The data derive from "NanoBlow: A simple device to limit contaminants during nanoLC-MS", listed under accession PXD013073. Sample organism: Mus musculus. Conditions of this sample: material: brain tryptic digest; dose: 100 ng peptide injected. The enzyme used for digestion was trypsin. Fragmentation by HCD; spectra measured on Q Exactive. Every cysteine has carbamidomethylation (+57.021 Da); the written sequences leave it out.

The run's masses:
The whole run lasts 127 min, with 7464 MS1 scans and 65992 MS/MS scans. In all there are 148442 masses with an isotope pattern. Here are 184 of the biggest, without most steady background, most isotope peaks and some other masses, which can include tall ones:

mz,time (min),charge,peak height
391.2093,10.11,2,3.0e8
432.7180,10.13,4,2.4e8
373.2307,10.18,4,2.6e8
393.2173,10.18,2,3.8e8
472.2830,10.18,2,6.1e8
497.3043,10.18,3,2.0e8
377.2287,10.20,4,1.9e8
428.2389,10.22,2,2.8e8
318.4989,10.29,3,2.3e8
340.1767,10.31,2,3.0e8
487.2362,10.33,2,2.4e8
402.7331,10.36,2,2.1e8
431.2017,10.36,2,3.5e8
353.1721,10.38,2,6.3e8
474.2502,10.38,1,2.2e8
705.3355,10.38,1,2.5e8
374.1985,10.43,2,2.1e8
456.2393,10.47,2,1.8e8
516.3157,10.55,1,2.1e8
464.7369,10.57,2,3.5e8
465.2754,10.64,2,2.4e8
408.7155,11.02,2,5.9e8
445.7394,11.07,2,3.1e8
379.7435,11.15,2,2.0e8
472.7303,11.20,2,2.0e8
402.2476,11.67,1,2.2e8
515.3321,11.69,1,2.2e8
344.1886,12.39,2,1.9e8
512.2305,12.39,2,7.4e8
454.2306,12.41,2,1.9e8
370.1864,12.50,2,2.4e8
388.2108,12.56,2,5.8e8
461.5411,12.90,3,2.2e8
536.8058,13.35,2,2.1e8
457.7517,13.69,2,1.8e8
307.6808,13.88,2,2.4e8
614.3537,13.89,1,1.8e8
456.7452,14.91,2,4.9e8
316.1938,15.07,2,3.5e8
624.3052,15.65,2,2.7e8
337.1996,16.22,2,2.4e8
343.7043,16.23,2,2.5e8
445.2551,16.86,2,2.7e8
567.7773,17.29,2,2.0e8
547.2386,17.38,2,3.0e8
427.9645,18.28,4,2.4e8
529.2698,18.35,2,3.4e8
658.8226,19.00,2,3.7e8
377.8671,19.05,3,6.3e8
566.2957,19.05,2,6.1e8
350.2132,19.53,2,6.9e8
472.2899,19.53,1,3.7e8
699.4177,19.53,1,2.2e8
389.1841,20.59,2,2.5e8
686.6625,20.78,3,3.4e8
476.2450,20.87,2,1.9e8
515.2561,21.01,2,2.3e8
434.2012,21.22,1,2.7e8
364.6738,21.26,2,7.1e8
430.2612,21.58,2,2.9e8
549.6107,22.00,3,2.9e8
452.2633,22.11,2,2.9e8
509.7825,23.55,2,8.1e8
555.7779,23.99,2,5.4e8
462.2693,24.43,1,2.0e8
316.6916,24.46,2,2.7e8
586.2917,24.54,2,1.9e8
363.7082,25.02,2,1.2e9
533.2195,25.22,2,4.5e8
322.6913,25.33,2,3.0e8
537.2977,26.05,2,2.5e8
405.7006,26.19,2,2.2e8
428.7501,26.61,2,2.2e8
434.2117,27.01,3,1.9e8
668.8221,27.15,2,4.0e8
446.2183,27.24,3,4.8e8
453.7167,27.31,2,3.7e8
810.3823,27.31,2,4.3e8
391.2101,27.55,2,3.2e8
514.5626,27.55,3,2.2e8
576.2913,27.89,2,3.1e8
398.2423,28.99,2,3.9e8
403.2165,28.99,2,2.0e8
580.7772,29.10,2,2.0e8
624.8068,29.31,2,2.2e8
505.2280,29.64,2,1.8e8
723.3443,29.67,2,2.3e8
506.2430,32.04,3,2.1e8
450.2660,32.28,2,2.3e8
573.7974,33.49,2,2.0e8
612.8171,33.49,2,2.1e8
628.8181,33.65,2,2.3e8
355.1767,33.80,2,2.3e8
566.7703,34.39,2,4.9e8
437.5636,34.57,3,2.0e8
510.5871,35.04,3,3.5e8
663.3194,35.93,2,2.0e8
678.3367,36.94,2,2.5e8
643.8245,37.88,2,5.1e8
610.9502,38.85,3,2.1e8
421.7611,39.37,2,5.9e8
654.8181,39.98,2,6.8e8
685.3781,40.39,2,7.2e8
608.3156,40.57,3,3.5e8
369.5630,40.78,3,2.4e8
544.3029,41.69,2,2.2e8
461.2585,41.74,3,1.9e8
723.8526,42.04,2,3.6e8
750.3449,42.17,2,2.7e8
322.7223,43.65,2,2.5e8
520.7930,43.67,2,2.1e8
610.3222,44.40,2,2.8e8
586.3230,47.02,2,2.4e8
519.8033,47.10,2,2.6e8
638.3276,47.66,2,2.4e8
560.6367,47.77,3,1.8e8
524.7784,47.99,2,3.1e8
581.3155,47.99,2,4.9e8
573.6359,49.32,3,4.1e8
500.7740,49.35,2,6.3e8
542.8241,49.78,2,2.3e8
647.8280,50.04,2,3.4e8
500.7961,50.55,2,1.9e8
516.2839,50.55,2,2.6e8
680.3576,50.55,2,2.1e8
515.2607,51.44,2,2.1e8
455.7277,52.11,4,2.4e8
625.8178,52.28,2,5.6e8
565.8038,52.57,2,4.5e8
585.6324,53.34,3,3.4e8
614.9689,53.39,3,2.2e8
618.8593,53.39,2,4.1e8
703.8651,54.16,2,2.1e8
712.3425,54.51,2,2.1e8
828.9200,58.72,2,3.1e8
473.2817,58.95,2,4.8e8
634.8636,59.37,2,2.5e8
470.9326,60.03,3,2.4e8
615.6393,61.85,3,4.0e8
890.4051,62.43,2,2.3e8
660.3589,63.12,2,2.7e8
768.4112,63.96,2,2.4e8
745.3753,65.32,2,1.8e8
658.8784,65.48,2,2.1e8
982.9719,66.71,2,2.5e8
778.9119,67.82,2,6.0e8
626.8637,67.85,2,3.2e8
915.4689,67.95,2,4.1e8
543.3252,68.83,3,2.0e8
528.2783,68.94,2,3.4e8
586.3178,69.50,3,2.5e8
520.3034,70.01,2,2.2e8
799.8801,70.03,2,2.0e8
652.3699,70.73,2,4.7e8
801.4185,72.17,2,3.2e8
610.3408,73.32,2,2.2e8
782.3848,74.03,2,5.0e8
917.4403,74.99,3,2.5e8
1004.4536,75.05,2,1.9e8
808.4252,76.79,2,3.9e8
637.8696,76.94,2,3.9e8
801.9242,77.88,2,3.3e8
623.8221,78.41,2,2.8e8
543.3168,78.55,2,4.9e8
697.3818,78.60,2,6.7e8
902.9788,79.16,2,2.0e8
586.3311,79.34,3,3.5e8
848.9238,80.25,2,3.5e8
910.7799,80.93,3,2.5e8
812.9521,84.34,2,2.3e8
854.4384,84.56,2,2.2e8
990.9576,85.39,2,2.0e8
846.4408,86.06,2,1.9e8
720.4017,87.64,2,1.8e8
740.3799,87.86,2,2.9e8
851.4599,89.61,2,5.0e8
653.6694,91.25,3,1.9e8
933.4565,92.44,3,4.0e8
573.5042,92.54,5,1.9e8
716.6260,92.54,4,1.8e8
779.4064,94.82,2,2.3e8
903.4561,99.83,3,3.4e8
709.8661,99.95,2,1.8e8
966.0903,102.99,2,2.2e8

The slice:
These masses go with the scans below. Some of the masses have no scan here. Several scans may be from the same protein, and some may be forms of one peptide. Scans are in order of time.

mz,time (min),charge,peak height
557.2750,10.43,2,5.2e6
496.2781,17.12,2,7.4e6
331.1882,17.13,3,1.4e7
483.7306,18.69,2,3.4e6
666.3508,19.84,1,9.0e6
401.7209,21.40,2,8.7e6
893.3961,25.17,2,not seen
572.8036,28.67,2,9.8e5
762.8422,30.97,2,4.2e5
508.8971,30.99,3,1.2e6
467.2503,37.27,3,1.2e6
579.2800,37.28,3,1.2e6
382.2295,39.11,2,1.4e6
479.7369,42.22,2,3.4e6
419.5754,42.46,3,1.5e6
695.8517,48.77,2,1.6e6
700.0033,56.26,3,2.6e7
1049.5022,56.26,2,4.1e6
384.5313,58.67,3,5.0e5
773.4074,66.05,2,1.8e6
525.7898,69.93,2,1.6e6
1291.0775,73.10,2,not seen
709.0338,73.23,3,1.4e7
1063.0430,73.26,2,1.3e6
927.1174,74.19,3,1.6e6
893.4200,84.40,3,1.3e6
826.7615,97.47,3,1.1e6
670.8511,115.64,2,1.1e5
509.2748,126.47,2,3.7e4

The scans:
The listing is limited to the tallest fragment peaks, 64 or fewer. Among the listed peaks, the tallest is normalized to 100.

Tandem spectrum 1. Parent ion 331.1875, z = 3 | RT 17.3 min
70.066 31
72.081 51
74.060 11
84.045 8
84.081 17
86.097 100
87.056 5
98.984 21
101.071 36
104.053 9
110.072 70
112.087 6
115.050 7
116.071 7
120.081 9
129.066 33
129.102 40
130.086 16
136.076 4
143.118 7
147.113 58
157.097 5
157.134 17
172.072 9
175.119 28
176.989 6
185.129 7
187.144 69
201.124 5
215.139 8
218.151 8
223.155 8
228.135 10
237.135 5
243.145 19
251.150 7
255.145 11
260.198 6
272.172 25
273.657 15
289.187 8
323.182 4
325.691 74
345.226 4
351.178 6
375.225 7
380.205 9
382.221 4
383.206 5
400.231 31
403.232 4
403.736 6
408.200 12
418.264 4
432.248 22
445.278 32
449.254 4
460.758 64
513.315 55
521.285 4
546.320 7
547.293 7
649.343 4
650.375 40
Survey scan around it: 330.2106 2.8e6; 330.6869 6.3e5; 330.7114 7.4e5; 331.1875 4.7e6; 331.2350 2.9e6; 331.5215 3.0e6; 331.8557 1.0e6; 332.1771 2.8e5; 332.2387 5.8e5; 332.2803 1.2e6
Peak assignments: y(1) +R = 175.119 | y(2) +P = 272.172 | y(3) +Q = 400.231 | y(4) +I = 513.315 | y(5) +H = 650.375 | y(5)^2 = 325.691 | y(6)^2 +V = 375.225 | y(7)^2 +G = 403.736 | y(8)^2 +G = 432.248 | y(9)^2 +G = 460.758 | b(2) +AG = 129.066 | y(2)-NH3 = 255.145 | y(3)-H2O = 382.221 | y(3)-NH3 = 383.206 | a(2) = 101.071 | int GG-CO = 87.056 | int GG = 115.050 | int GV-CO = 129.102 | int GV = 157.097 | int GGG = 172.072 | int HI-CO = 223.155 | int VH = 237.135 | int HI = 251.150 | int GGVH = 351.178 | imm(P) = 70.066 | imm(V) = 72.081 | imm(Q-NH3) = 84.045 | imm(L/I) = 86.097 | imm(H) = 110.072 | imm(R-NH3) = 112.087
Call: AGGGVHIQPR (firm, 99%)
From: NADH dehydrogenase [ubiquinone] 1 beta subcomplex subunit 2, mitochondrial (Ndufb2, Q9CPU2)

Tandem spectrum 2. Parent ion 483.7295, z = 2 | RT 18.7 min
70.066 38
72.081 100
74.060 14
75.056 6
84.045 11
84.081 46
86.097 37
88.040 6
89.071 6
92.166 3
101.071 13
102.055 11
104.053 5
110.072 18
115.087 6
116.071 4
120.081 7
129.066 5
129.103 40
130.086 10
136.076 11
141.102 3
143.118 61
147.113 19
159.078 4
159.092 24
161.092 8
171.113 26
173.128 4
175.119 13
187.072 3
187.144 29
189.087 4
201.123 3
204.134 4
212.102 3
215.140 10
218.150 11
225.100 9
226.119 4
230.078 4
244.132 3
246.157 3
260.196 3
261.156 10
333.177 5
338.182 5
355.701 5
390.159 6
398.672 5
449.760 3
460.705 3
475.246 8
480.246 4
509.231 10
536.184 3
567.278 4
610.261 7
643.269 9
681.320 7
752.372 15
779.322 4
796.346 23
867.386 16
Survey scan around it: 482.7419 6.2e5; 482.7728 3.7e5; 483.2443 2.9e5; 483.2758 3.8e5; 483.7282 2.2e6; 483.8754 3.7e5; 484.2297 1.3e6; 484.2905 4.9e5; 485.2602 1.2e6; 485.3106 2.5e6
Peak assignments: y(1) +K = 147.113 | y(2) +A = 218.150 | y(3) +D = 333.177 | y(4) +F = 480.246 | y(5) +S = 567.278 | y(6) +N = 681.320 | y(7) +D = 796.346 | y(8) +A = 867.386 | b(2) +VA = 171.113 | y(1)-H2O = 129.103 | y(1)-NH3 = 130.086 | y(2)-NH3 = 201.123 | y(7)-NH3 = 779.322 | a(2) = 143.118 | imm(V) = 72.081 | imm(K-NH3) = 84.081 | imm(D) = 88.040 | imm(F) = 120.081
Call: VADNSFDAK (firm, 99%)
From: Nucleolar and coiled-body phosphoprotein 1 (Nolc1, E9Q5C9)

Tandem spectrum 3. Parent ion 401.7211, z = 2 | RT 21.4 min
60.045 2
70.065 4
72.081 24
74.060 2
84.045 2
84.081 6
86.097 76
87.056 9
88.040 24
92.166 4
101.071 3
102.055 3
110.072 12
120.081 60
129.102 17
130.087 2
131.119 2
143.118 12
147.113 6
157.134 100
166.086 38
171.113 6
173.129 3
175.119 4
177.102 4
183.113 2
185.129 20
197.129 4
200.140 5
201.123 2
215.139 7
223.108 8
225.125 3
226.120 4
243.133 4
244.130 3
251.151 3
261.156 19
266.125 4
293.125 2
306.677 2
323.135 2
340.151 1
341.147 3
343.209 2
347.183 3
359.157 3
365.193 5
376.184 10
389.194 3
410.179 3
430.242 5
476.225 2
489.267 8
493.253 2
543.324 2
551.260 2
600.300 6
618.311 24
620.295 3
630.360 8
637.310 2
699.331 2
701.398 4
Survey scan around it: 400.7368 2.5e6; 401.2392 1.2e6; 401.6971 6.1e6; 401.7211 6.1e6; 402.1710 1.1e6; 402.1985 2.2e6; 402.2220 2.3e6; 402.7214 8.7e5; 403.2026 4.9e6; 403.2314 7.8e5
Peak assignments: y(1) +K = 147.113 | y(2) +N = 261.156 | y(3) +D = 376.184 | y(4) +I = 489.267 | y(5) +E = 618.311 | b(2) +AI = 185.129 | y(1)-H2O = 129.102 | y(1)-NH3 = 130.087 | y(2)-NH3 = 244.130 | y(3)-NH3 = 359.157 | y(5)-H2O = 600.300 | a(2) = 157.134 | int IE-CO = 215.139 | int IE-H2O = 225.125 | int IE = 243.133 | imm(E-H2O) = 84.045 | imm(K-NH3) = 84.081 | imm(L/I) = 86.097 | imm(N) = 87.056 | imm(D) = 88.040 | imm(E) = 102.055
Call: AIEIDNK (firm, 99%)
From: Mitochondrial import receptor subunit TOM70 (Tomm70, Q9CZW5)

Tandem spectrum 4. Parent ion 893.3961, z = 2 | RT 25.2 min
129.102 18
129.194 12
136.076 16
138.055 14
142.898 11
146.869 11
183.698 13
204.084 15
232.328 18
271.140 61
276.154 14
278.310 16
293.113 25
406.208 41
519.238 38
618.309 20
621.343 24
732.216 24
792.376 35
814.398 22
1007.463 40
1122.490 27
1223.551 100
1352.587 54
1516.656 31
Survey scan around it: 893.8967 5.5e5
Peak assignments: y(2) +EK = 276.154 | y(4) +DQ = 519.238 | y(5) +V = 618.309 | y(7) +SS = 792.376 | y(9) +TN = 1007.463 | y(10) +D = 1122.490 | y(11) +T = 1223.551 | y(12) +E = 1352.587 | b(3) +VGN = 271.140 | a(2) = 129.102 | int YE = 293.113 | imm(Y) = 136.076
Call: VGNYETDTNSSVDQEK (firm, 99%)
From: EH domain-binding protein 1 (Ehbp1, Q69ZW3)

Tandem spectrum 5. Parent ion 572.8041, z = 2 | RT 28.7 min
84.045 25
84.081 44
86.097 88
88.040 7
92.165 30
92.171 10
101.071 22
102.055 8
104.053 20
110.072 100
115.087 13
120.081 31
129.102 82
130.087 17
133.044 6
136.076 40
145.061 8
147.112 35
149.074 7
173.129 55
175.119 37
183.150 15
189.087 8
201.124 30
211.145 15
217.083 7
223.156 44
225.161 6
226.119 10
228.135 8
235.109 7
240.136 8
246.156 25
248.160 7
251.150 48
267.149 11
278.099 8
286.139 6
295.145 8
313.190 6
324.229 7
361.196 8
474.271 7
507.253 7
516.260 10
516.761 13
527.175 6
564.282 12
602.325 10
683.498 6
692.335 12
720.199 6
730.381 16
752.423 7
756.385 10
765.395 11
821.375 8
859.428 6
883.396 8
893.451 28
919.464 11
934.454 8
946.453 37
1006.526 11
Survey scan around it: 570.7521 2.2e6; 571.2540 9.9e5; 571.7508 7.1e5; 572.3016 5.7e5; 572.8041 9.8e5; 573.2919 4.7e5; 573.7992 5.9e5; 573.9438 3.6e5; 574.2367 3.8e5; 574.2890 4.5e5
Peak assignments: y(1) +R = 175.119 | y(5) = 507.253 | y(6) +G = 564.282 | y(7) +Q = 692.335 | y(8) +E = 821.375 | y(9) +L = 934.454 | y(10)^2 +P = 516.260 | b(2) +LP = 211.145 | b(3) +L = 324.229 | a(2) = 183.150 | imm(E-H2O) = 84.045 | imm(L/I) = 86.097 | imm(Q) = 101.071 | imm(E) = 102.055
Call: LPLEQGTGSSR (firm, 99%)
From: Cadherin EGF LAG seven-pass G-type receptor 2 (Celsr2, Q9R0M0)

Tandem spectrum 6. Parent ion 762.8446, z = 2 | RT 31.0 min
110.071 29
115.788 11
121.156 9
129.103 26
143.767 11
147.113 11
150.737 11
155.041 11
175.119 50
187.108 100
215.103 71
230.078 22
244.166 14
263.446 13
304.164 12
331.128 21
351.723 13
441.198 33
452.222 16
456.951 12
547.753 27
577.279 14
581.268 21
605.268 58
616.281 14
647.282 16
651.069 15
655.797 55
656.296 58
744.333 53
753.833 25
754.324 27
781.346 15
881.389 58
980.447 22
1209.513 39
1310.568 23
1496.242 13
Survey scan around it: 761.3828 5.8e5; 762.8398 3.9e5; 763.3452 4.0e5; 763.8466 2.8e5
Peak assignments: y(1) +R = 175.119 | y(3) +NY = 452.222 | y(4) +E = 581.268 | y(5) +Y = 744.333 | y(6) +H = 881.389 | y(6)^2 = 441.198 | y(7) +V = 980.447 | y(8)^2 +N = 547.753 | y(9) +N(+0.98) = 1209.513 | y(9)^2 = 605.268 | y(10) +T = 1310.568 | y(10)^2 = 655.797 | b(2) +DV = 215.103 | b(7) = 781.346 | y(10)-NH3^2 = 647.282 | a(2) = 187.108 | prec-H2O^2 = 753.833 | prec-NH3^2 = 754.324 | int N(+0.98)N = 230.078 | imm(H) = 110.071 | y(10)^2 iso1 = 656.296
Call: DVTN(+0.98)NVHYENYR (good, 90%); or DVTNN(+0.98)VHYENYR (speculative, 10%)
From: Septin-7 (Septin7, O55131)

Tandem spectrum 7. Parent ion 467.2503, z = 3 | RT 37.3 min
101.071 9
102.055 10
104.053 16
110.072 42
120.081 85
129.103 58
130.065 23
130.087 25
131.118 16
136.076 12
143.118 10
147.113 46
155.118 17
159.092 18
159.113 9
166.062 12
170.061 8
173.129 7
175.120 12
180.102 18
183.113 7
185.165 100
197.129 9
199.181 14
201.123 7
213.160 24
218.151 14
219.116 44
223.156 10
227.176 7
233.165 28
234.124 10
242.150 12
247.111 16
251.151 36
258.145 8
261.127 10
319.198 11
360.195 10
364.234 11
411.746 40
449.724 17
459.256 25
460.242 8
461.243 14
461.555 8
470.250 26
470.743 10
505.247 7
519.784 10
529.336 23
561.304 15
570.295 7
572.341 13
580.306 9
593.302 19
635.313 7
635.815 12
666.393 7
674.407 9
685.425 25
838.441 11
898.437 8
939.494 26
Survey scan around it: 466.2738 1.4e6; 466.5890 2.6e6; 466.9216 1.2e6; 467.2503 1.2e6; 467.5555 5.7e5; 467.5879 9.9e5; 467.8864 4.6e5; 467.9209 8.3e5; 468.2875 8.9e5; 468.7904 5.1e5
Peak assignments: y(1) +K = 147.113 | y(2) +A = 218.151 | y(10)^2 = 570.295 | y(11)^2 +M = 635.815 | y(1)-H2O = 129.103 | y(1)-NH3 = 130.087 | y(2)-NH3 = 201.123 | b(4)-H2O = 470.250 | prec-NH3^3 = 461.243 | imm(E) = 102.055 | imm(M) = 104.053 | imm(F) = 120.081
Call: KMVEAMRFTSAK via the M+1 peak (tentative, 45%)

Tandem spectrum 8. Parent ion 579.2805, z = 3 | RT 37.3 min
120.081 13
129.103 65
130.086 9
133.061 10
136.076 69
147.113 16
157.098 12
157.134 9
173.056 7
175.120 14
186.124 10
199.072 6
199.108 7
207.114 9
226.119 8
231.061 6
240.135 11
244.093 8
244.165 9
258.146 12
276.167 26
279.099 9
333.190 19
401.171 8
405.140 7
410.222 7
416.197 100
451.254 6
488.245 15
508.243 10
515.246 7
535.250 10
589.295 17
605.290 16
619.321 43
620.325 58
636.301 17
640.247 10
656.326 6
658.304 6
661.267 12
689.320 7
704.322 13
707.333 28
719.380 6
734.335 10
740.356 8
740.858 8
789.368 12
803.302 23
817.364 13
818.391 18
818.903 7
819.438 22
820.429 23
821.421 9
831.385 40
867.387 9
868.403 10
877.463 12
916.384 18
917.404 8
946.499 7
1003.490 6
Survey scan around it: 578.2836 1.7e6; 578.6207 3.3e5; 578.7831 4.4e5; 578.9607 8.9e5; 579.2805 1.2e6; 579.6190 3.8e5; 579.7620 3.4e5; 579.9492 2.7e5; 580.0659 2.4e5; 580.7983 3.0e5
Peak assignments: y(1) +R = 175.120 | y(2) +T = 276.167 | y(3) +G = 333.190 | y(5) +SD = 535.250 | y(6) +T = 636.301 | y(7) +A = 707.333 | y(8) +I = 820.429 | b(5) = 640.247 | b(6) +Y = 803.302 | b(8)^2 +II = 515.246 | y(7)-H2O = 689.320 | prec^2 = 868.403 | imm(Y) = 136.076
Call: SHHDYYIIATSDGTR (firm, 99%)
From: Ephrin-B3 (Efnb3, O35393)

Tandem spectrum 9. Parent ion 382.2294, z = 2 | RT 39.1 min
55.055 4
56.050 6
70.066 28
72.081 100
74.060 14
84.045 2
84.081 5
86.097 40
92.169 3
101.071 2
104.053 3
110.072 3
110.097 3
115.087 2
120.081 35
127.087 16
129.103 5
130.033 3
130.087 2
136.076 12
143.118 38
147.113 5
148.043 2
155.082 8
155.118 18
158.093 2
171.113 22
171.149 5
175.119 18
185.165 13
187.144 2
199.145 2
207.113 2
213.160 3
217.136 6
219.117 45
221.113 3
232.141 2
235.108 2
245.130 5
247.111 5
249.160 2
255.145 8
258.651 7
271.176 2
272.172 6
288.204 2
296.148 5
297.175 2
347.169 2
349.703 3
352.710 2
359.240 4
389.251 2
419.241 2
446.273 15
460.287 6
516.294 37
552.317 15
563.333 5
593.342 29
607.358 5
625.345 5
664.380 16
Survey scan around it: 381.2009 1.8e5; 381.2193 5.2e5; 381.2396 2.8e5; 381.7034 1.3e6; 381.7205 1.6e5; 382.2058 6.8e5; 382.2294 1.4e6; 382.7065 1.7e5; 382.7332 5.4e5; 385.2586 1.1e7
Peak assignments: y(1) +R = 175.119 | y(2) +L = 288.204 | y(3) +A = 359.240 | y(4) +S = 446.273 | y(5) +F = 593.342 | y(5)^2 = 297.175 | y(6) +A = 664.380 | b(2) +VA = 171.113 | y(1)-NH3 = 158.093 | y(2)-NH3 = 271.176 | a(2) = 143.118 | int FS-CO = 207.113 | int FS = 235.108 | imm(V) = 72.081 | imm(L/I) = 86.097 | imm(F) = 120.081
Call: VAFSALR (good, 85%); or VAFSAIR (speculative, 10%)
From: Complement C1q subcomponent subunit B (C1qb, P14106) (or a close relative)

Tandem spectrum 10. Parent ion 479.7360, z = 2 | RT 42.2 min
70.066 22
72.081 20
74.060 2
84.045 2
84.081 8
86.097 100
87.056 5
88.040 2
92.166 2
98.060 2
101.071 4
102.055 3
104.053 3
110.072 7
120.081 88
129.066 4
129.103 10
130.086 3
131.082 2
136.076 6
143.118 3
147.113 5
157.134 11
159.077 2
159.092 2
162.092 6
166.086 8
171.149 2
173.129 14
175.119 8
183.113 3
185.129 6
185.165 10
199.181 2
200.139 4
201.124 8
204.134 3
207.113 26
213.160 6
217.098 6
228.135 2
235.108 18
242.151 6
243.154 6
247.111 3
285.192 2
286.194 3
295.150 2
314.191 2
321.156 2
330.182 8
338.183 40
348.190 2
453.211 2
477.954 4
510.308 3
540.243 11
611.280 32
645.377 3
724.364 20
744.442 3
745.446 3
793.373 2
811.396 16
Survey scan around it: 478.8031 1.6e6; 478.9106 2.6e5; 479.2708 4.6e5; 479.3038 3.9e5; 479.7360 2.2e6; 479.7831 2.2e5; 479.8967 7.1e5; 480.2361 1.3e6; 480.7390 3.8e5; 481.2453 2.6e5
Peak assignments: y(1) +R = 175.119 | y(2) +Y = 338.183 | y(3) +D = 453.211 | y(4) +S = 540.243 | y(5) +A = 611.280 | y(6) +I = 724.364 | y(7) +S = 811.396 | b(2) +FS = 235.108 | b(3) +I = 348.190 | y(2)-NH3 = 321.156 | b(2)-H2O = 217.098 | b(3)-H2O = 330.182 | a(2) = 207.113 | int AS-CO = 131.082 | int IA-CO = 157.134 | int AS = 159.077 | int SI-CO = 173.129 | int SI-H2O = 183.113 | int IA = 185.129 | int SI = 201.124 | imm(L/I) = 86.097 | imm(D) = 88.040 | imm(F) = 120.081 | imm(Y) = 136.076
Call: FSIASDYR (firm, 99%)
From: Serine protease inhibitor A3K (Serpina3k, P07759) (or a close relative)

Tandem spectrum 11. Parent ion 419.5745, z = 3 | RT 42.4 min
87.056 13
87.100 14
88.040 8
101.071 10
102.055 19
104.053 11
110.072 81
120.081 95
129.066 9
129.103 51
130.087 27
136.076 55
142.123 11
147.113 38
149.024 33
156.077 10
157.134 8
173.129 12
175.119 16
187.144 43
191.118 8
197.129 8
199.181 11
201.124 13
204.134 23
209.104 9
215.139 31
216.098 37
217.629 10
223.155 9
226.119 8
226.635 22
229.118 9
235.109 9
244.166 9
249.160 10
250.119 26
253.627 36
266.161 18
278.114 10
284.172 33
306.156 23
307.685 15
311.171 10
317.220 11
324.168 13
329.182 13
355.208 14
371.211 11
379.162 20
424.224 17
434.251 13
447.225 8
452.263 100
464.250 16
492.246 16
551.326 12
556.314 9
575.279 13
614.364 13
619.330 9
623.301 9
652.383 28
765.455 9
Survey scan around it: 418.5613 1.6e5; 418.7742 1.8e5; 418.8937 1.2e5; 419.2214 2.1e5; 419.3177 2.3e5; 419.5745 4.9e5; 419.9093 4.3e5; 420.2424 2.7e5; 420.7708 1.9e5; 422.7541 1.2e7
Peak assignments: y(1) +K = 147.113 | y(2) +H = 284.172 | y(3) +A = 355.208 | y(4) +P = 452.263 | y(4)^2 = 226.635 | y(5) +V = 551.326 | y(6) +T = 652.383 | b(2) +IT = 215.139 | b(3) +N = 329.182 | b(4) +Y = 492.246 | y(1)-H2O = 129.103 | y(1)-NH3 = 130.087 | y(2)-H2O = 266.161 | y(4)-H2O = 434.251 | b(2)-H2O = 197.129 | b(3)-H2O = 311.171 | a(2) = 187.144 | a(4) = 464.250 | int TV-CO = 173.129 | int TV = 201.124 | int AH = 209.104 | int TN = 216.098 | int NY-CO = 250.119 | int NY = 278.114 | int PAH = 306.156 | int TNY = 379.162 | imm(N) = 87.056 | imm(H) = 110.072 | imm(Y) = 136.076
Call: ITNYLTVPAHK (firm, 99%)
From: Sodium/hydrogen exchanger 1 (Slc9a1, Q61165)

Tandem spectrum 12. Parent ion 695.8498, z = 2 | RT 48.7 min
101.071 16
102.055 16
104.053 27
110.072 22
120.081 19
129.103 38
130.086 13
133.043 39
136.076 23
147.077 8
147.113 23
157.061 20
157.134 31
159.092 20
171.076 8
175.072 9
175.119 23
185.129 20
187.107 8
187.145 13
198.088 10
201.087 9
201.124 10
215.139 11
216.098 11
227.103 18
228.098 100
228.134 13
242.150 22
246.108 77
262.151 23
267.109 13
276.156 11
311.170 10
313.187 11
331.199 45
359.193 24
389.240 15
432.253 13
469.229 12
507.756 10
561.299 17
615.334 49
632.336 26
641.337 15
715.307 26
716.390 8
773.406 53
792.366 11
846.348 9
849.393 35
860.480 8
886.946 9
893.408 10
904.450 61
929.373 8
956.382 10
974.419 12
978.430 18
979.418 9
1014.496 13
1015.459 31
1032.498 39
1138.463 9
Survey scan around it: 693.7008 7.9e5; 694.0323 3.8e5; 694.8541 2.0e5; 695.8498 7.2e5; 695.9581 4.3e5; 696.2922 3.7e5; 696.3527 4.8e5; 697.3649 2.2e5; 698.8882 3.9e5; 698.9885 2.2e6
Peak assignments: y(1) +K = 147.113 | y(2) +E = 276.156 | y(3) +L = 389.240 | y(5) +PE = 615.334 | y(6) +T = 716.390 | y(7) +G = 773.406 | y(8) +M = 904.450 | y(9) +Q = 1032.498 | b(2) +SS = 175.072 | b(3) +A = 246.108 | b(4) +I = 359.193 | y(1)-H2O = 129.103 | y(1)-NH3 = 130.086 | y(9)-H2O = 1014.496 | y(9)-H2O^2 = 507.756 | b(2)-H2O = 157.061 | b(3)-H2O = 228.098 | a(2) = 147.077 | a(4) = 331.199 | int AI-CO = 157.134 | int AI = 185.129 | int PE = 227.103 | int IQ = 242.150 | int AIQ = 313.187 | int PELE = 469.229 | imm(Q) = 101.071 | imm(E) = 102.055 | imm(M) = 104.053
Call: SSAIQMGTPELEK (firm, 99%)
From: A-kinase anchor protein 5 (Akap5, D3YVF0)
Looks chimeric with: HEFSVDMTCEGCAEAVSR/3 at m/z 695.62, with y(1) = 175.119 | y(2) = 262.151 | b(2) = 267.109 | y(5) = 561.299 | y(6) = 632.336 | b(6) = 715.307 | y(7) = 792.366 | b(7) = 846.348 | y(8) = 849.393 | y(9) = 978.430 | y(10) = 1138.463

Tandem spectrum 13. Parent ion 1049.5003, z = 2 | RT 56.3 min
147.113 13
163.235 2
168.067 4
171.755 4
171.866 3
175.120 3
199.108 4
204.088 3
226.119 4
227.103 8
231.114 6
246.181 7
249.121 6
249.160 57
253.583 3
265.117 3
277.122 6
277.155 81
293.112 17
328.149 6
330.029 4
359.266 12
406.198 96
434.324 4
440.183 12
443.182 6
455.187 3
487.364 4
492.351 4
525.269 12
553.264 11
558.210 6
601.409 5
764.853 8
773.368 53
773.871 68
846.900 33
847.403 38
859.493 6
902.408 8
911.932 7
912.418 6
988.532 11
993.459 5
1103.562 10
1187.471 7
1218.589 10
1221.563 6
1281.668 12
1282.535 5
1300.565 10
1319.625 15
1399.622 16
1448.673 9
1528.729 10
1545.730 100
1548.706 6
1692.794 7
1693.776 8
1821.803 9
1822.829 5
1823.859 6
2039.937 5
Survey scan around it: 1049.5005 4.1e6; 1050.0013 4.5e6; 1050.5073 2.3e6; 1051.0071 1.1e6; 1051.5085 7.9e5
Peak assignments: y(1) +K = 147.113 | y(2) +V = 246.181 | y(3) +L = 359.266 | y(4) +K = 487.364 | y(5) +N = 601.409 | y(7) +EE = 859.493 | y(8) +E = 988.532 | y(9) +D = 1103.562 | y(10) +D = 1218.589 | y(11) +T = 1319.625 | y(12) +E = 1448.673 | y(13) +P = 1545.730 | y(13)^2 = 773.368 | y(14) +F = 1692.794 | y(14)^2 = 846.900 | b(2) +IY = 277.155 | b(3) +E = 406.198 | b(4) +F = 553.264 | y(13)-NH3^2 = 764.853 | y(15)-H2O^2 = 902.408 | a(2) = 249.160 | a(4) = 525.269 | int PE-CO = 199.108 | int PE = 227.103 | int YE-CO = 265.117 | int YE = 293.112 | int PET = 328.149 | int YEF = 440.183 | y(13)^2 iso1 = 773.871 | y(14)^2 iso1 = 847.403
Call: IYEFPETDDEEENKLVK (firm, 99%)
From: Septin-7 (Septin7, O55131)

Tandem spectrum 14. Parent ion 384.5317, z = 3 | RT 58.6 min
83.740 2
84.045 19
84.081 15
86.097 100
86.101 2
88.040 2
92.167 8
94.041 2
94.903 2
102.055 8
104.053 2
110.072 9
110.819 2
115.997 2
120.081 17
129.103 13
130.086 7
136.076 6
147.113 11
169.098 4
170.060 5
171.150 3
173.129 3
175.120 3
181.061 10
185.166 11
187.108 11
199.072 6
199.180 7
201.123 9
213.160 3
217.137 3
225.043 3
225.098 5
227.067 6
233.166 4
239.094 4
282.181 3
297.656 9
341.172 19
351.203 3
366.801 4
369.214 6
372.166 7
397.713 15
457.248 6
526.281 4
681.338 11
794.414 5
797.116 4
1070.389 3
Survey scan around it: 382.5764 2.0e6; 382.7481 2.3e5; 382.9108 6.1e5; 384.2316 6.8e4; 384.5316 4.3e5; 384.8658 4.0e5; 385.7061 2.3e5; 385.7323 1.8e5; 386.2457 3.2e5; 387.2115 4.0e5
Peak assignments: y(1) +K = 147.113 | y(3) +FY = 457.248 | y(4)^2 +H = 297.656 | y(5) +S = 681.338 | y(5)^2 = 341.172 | y(6) +L = 794.414 | y(6)^2 = 397.713 | y(1)-H2O = 129.103 | y(1)-NH3 = 130.086 | b(2)-H2O = 227.067 | a(1) = 102.055 | int LS-CO = 173.129 | int LS = 201.123 | int SH = 225.098 | int SHF = 372.166 | imm(E-H2O) = 84.045 | imm(K-NH3) = 84.081 | imm(L/I) = 86.097 | imm(D) = 88.040 | imm(H) = 110.072 | imm(F) = 120.081 | imm(Y) = 136.076
Call: EDLLSHFYK (firm, 99%)
From: Acyl-CoA:lysophosphatidylglycerol acyltransferase 1 (Lpgat1, Q91YX5)

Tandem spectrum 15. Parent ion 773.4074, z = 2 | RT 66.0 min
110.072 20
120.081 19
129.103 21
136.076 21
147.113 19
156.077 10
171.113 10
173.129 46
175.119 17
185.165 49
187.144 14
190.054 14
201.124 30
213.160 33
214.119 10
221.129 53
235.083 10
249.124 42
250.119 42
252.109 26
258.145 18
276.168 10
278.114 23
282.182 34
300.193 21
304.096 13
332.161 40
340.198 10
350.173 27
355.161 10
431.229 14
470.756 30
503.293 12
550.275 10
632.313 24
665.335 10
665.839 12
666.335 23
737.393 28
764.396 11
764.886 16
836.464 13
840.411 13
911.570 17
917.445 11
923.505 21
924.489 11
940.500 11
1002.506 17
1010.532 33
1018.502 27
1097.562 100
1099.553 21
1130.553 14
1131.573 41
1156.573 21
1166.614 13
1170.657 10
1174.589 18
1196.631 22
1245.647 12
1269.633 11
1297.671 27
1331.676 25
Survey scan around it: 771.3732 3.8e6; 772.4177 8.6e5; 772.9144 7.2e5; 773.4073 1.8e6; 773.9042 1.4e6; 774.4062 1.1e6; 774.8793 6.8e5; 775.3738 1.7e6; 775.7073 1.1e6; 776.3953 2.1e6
Peak assignments: y(1) +R = 175.119 | y(2) +T = 276.168 | y(4) +QV = 503.293 | y(6) +SF = 737.393 | y(7) +V = 836.464 | y(8) +S = 923.505 | y(9) +S = 1010.532 | y(10) +S = 1097.562 | y(11) +V = 1196.631 | y(12) +T = 1297.671 | b(2) +TF = 249.124 | b(3) +T = 350.173 | b(3)-H2O = 332.161 | b(4)-H2O = 431.229 | a(2) = 221.129 | prec-H2O^2 = 764.396 | prec-NH3^2 = 764.886 | imm(F) = 120.081
Call: TFTVSSSVSFQVTR (firm, 99%)
From: Cell adhesion molecule 3 (Cadm3, Q99N28)

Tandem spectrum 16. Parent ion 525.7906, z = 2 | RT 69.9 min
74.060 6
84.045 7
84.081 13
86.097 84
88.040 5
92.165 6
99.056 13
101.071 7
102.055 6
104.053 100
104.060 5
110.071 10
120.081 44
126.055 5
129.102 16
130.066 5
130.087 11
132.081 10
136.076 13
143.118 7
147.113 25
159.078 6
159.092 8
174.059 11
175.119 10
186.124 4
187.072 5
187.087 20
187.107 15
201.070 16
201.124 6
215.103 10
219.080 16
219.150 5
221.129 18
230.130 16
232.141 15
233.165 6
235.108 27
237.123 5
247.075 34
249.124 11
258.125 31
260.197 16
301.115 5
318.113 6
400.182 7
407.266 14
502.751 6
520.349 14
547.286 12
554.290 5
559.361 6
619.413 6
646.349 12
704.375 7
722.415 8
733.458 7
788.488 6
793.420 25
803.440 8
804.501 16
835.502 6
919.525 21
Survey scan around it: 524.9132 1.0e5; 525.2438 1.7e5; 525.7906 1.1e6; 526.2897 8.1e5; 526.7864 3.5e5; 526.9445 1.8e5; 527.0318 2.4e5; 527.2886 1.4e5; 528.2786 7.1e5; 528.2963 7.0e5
Peak assignments: y(1) +K = 147.113 | y(2) +L = 260.197 | y(3) +F = 407.266 | y(4) +L = 520.349 | y(5) +V = 619.413 | y(6) +N = 733.458 | y(7) +A = 804.501 | y(8) +D = 919.525 | b(2) +MD = 247.075 | b(3) +A = 318.113 | y(1)-H2O = 129.102 | y(1)-NH3 = 130.087 | a(2) = 219.080 | int DA-CO = 159.078 | int DA = 187.072 | int DAN = 301.115 | int DANV = 400.182 | imm(K-NH3) = 84.081 | imm(L/I) = 86.097 | imm(D) = 88.040 | imm(M) = 104.053 | imm(F) = 120.081
Call: MDANVLFLK (firm, 99%)
From: Sulfotransferase 4A1 (Sult4a1, P63046)

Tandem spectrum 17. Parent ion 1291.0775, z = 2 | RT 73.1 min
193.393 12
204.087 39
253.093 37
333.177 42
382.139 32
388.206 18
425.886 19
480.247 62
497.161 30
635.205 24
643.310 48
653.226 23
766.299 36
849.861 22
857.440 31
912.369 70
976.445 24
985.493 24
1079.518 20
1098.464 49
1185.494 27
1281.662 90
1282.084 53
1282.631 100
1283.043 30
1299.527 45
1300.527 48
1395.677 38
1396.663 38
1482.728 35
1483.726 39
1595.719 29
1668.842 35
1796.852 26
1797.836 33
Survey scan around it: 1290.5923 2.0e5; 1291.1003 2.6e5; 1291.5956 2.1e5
Peak assignments: y(3) +GEK = 333.177 | y(4) +F = 480.247 | y(5) +Y = 643.310 | y(7) +TL = 857.440 | y(8) +Q = 985.493 | y(11) +PAQ(+0.98) = 1282.631 | y(12) +N = 1396.663 | y(13) +S = 1483.726 | y(15) +QW = 1797.836 | b(2) +DH = 253.093 | b(3) +E = 382.139 | b(4) +D = 497.161 | b(8) = 912.369 | b(9) +W = 1098.464 | b(10) +S = 1185.494 | b(11) +N = 1299.527 | b(6)-H2O = 653.226 | b(7)-H2O = 766.299 | prec-H2O^2 = 1282.084 | b(11) iso1 = 1300.527
Call: DHEDSSLQWSNPAQ(+0.98)QTLYFGEK (tentative, 50%); or DHEDSSLQWSNPAQQTLYFGEK via the M+1 peak (speculative, 35%); or DHEDSSLQWSNPAQQ(+0.98)TLYFGEK (speculative, 5%)
From: Cell adhesion molecule 3 (Cadm3, Q99N28)

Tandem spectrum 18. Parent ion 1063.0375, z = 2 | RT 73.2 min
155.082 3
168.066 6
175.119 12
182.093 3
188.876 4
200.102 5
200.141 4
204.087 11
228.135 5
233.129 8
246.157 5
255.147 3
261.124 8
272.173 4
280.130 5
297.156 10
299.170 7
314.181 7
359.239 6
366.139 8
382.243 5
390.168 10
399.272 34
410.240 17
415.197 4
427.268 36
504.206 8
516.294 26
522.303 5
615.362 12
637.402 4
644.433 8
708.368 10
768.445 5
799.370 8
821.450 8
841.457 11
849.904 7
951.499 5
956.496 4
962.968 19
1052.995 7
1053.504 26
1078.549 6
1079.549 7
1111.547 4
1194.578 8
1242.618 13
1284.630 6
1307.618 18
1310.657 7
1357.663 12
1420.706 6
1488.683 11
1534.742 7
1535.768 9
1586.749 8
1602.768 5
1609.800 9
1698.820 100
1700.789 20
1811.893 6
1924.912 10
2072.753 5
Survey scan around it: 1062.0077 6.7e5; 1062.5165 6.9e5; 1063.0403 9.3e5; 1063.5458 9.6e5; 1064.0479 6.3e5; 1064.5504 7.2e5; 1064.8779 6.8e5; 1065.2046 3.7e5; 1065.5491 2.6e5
Peak assignments: y(1) +R = 175.119 | y(2) +P = 272.173 | y(4) +PF = 516.294 | y(5) +V = 615.362 | y(7) +PE = 841.457 | y(11) = 1242.618 | y(13) +MD = 1488.683 | y(15) +PI = 1698.820 | y(15)^2 = 849.904 | y(16) +I = 1811.893 | b(2) +KA = 200.141 | b(3) +N = 314.181 | b(4) +I = 427.268 | b(6) +PI = 637.402 | b(7) +M = 768.445 | b(12) = 1284.630 | b(15) +PEV = 1609.800 | y(2)-NH3 = 255.147 | b(3)-NH3 = 297.156 | b(4)-NH3 = 410.240 | a(4) = 399.272 | int NI = 228.135 | int ANI = 299.170
Call: KANIPIMDTGENPEVPFPR (firm, 99%)
From: V-type proton ATPase 116 kDa subunit a 1 (Atp6v0a1, Q9Z1G4)

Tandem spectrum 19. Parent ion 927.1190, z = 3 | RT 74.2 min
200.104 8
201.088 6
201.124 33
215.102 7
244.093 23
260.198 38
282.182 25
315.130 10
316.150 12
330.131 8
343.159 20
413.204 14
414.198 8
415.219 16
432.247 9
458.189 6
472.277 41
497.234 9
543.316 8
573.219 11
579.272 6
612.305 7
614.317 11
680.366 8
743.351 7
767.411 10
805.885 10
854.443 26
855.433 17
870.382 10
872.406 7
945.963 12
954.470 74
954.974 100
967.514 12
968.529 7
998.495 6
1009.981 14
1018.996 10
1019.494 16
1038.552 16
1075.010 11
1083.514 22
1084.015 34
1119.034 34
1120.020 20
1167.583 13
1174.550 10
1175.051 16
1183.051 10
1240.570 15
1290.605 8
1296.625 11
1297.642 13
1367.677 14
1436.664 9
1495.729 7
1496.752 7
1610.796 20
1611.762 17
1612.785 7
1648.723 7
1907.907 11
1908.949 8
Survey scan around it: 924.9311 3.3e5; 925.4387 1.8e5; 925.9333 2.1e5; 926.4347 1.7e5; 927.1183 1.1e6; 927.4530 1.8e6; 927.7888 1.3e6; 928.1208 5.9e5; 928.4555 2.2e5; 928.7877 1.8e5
Peak assignments: y(2) +LK = 260.198 | y(4) +PD = 472.277 | y(5) +A = 543.316 | y(6) +H = 680.366 | y(7) +S = 767.411 | y(8) +S = 854.443 | y(9) +I = 967.514 | y(10) +A = 1038.552 | y(11) +E = 1167.583 | y(12) +E = 1296.625 | y(13) +A = 1367.677 | y(14) +Q = 1495.729 | y(15) +D = 1610.796 | y(15)^2 = 805.885 | y(16)^2 +V = 855.433 | y(18) +PT = 1907.907 | y(18)^2 = 954.470 | y(19)^2 +E = 1018.996 | y(20)^2 +E = 1083.514 | y(22)^2 +QA = 1183.051 | y(23)^2 +D = 1240.570 | b(2) +VT = 201.124 | b(4) +VD = 415.219 | b(6) +QA = 614.317 | b(7) +E = 743.351 | b(8) +E = 872.406 | b(21)^2 = 1119.034 | y(18)-NH3^2 = 945.963 | y(19)-H2O^2 = 1009.981 | y(20)-NH3^2 = 1075.010 | y(22)-NH3^2 = 1174.550 | b(3)-H2O = 282.182 | int QA = 200.104 | int AE = 201.088 | int VD = 215.102 | int DQ = 244.093 | int DQA = 315.130 | int TVD = 316.150 | int AEE = 330.131 | int VDQ = 343.159 | int PTVD = 413.204 | int VDQA = 414.198 | int QAEE = 458.189 | y(18)^2 iso1 = 954.974 | y(19)^2 iso1 = 1019.494 | y(20)^2 iso1 = 1084.015 | y(22)-NH3^2 iso1 = 1175.051
Call: VTVDQAEEPTVDQAEEAISSHAPDLK (firm, 99%)
From: A-kinase anchor protein 5 (Akap5, D3YVF0)

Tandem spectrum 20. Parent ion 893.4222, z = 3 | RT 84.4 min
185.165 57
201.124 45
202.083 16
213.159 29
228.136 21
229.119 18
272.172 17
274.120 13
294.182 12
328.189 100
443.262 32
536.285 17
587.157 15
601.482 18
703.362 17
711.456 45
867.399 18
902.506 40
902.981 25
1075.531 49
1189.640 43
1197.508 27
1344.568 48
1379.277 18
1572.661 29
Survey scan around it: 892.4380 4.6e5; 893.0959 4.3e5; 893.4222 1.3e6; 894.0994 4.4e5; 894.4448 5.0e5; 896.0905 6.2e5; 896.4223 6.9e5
Peak assignments: y(2) +PR = 272.172 | y(6) = 711.456 | y(10) = 1189.640 | y(16)^2 = 902.981 | y(19)^2 +CNA = 1075.531 | b(3) +GGL = 228.136
Call: GGLDWCNAGWLSDGSVQ(+0.98)YPITKPR (fair, 65%); or GGLDWCN(+0.98)AGWLSDGSVQYPITKPR (speculative, 15%)
From: Hyaluronan and proteoglycan link protein 1 (Hapln1, Q9QUP5), if the peptide is right

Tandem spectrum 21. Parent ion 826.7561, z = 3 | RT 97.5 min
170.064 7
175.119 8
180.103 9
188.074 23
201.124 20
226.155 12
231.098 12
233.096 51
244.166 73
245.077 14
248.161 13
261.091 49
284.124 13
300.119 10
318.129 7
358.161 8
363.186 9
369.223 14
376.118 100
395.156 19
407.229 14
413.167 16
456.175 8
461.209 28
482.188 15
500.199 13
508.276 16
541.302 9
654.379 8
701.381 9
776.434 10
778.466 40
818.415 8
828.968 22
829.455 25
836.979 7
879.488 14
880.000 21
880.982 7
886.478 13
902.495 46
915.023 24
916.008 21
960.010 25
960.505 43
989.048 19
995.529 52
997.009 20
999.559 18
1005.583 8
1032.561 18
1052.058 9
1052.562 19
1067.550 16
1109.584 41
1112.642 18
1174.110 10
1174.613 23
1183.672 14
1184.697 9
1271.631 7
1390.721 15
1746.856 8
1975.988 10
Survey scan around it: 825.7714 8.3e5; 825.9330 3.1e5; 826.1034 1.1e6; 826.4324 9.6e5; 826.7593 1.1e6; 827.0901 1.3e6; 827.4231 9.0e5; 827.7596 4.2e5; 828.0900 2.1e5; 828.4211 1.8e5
Peak assignments: y(2) +PK = 244.166 | y(3) +Y = 407.229 | y(4) +T = 508.276 | y(8) = 1005.583 | y(14)^2 = 828.968 | y(15)^2 +F = 902.495 | y(16)^2 +D = 960.010 | y(17)^2 +A = 995.529 | y(18)^2 +I = 1052.058 | y(19)^2 +D = 1109.584 | y(20)^2 +E = 1174.110 | b(2) +ME = 261.091 | b(3) +D = 376.118 | y(2)-H2O = 226.155 | a(2) = 233.096 | int VT = 201.124 | int ED = 245.077 | int PSD = 300.119 | int EDI = 358.161 | y(16)^2 iso1 = 960.505 | y(18)^2 iso1 = 1052.562 | y(20)^2 iso1 = 1174.613
Call: MEDIADFPVRPSDVWIVTYPK (firm, 99%)
From: Sulfotransferase 4A1 (Sult4a1, P63046)

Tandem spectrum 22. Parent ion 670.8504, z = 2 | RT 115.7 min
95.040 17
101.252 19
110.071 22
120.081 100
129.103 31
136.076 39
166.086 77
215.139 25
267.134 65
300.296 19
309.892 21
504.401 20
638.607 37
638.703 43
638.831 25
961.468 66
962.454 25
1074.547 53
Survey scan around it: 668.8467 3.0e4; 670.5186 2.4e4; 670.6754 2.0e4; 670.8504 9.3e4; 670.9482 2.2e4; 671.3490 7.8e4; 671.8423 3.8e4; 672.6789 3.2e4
Peak assignments: y(7) = 961.468 | y(8) +L = 1074.547 | imm(H) = 110.071 | imm(Y) = 136.076
Call: KHLEHNYRSR via the M+1 peak (tentative, 60%)
From: Acyl-CoA:lysophosphatidylglycerol acyltransferase 1 (Lpgat1, Q91YX5), if the peptide is right

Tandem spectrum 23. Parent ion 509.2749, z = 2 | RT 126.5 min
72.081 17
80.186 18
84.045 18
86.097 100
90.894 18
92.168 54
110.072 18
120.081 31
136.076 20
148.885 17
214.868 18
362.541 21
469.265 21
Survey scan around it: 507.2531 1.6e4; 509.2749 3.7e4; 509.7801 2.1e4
Peak assignments: b(4) = 469.265 | imm(E-H2O) = 84.045 | imm(L/I) = 86.097 | imm(H) = 110.072 | imm(F) = 120.081
Call: HLFAEATTK (tentative, 60%)
From: Squamous cell carcinoma antigen 2 (Scca2, Q9Z2G2), if the peptide is right

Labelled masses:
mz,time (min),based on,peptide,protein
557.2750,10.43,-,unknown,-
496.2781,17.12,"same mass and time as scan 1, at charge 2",AGGGVHIQPR,Ndufb2
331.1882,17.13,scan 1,AGGGVHIQPR,Ndufb2
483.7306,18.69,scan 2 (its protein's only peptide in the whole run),VADNSFDAK,Nolc1 (rests on one peptide)
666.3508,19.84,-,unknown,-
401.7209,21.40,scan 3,AIEIDNK,Tomm70
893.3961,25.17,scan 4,VGNYETDTNSSVDQEK,Ehbp1
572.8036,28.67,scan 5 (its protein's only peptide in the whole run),LPLEQGTGSSR,Celsr2 (rests on one peptide)
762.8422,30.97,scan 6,DVTN(+0.98)NVHYENYR (site uncertain),Septin7
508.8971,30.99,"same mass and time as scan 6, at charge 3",DVTN(+0.98)NVHYENYR (site uncertain),Septin7
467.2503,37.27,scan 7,KMVEAMRFTSAK via the M+1 peak (only a guess),-
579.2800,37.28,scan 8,SHHDYYIIATSDGTR,Efnb3
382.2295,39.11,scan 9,VAFSALR,C1qb (or a close relative)
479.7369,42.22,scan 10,FSIASDYR,Serpina3k (or a close relative)
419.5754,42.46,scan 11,ITNYLTVPAHK,Slc9a1
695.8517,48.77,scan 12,SSAIQMGTPELEK,Akap5
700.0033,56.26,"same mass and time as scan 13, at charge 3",IYEFPETDDEEENKLVK,Septin7
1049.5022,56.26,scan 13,IYEFPETDDEEENKLVK,Septin7
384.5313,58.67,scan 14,EDLLSHFYK,Lpgat1
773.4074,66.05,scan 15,TFTVSSSVSFQVTR,Cadm3
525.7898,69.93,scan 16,MDANVLFLK,Sult4a1
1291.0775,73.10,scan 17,DHEDSSLQWSNPAQ(+0.98)QTLYFGEK (modification uncertain),Cadm3
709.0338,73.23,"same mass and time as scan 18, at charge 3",KANIPIMDTGENPEVPFPR,Atp6v0a1
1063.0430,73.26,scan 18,KANIPIMDTGENPEVPFPR,Atp6v0a1
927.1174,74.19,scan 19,VTVDQAEEPTVDQAEEAISSHAPDLK,Akap5
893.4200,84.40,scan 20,GGLDWCNAGWLSDGSVQ(+0.98)YPITKPR (uncertain),"Hapln1, if the peptide is right"
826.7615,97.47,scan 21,MEDIADFPVRPSDVWIVTYPK,Sult4a1
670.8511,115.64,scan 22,KHLEHNYRSR via the M+1 peak (uncertain),"Lpgat1, if the peptide is right"
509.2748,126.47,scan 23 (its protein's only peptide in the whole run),HLFAEATTK (uncertain),"Scca2, if the peptide is right (rests on one peptide)"

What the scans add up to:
- Scans 6 and 13: 2 peptides of Septin-7 (Septin7, O55131). These scans cover residues 221-237 and 298-309 of its 436 residues.
- Scans 12 and 19: 2 peptides of A-kinase anchor protein 5 (Akap5, D3YVF0). These scans cover residues 213-225 and 611-636 of its 745 residues.
- Scans 15 and 17: 2 peptides of Cell adhesion molecule 3 (Cadm3, Q99N28). These scans cover residues 52-73 and 185-198 of its 396 residues.
- Scans 16 and 21: 2 peptides of Sulfotransferase 4A1 (Sult4a1, P63046). These scans cover residues 35-55 and 187-195 of its 284 residues.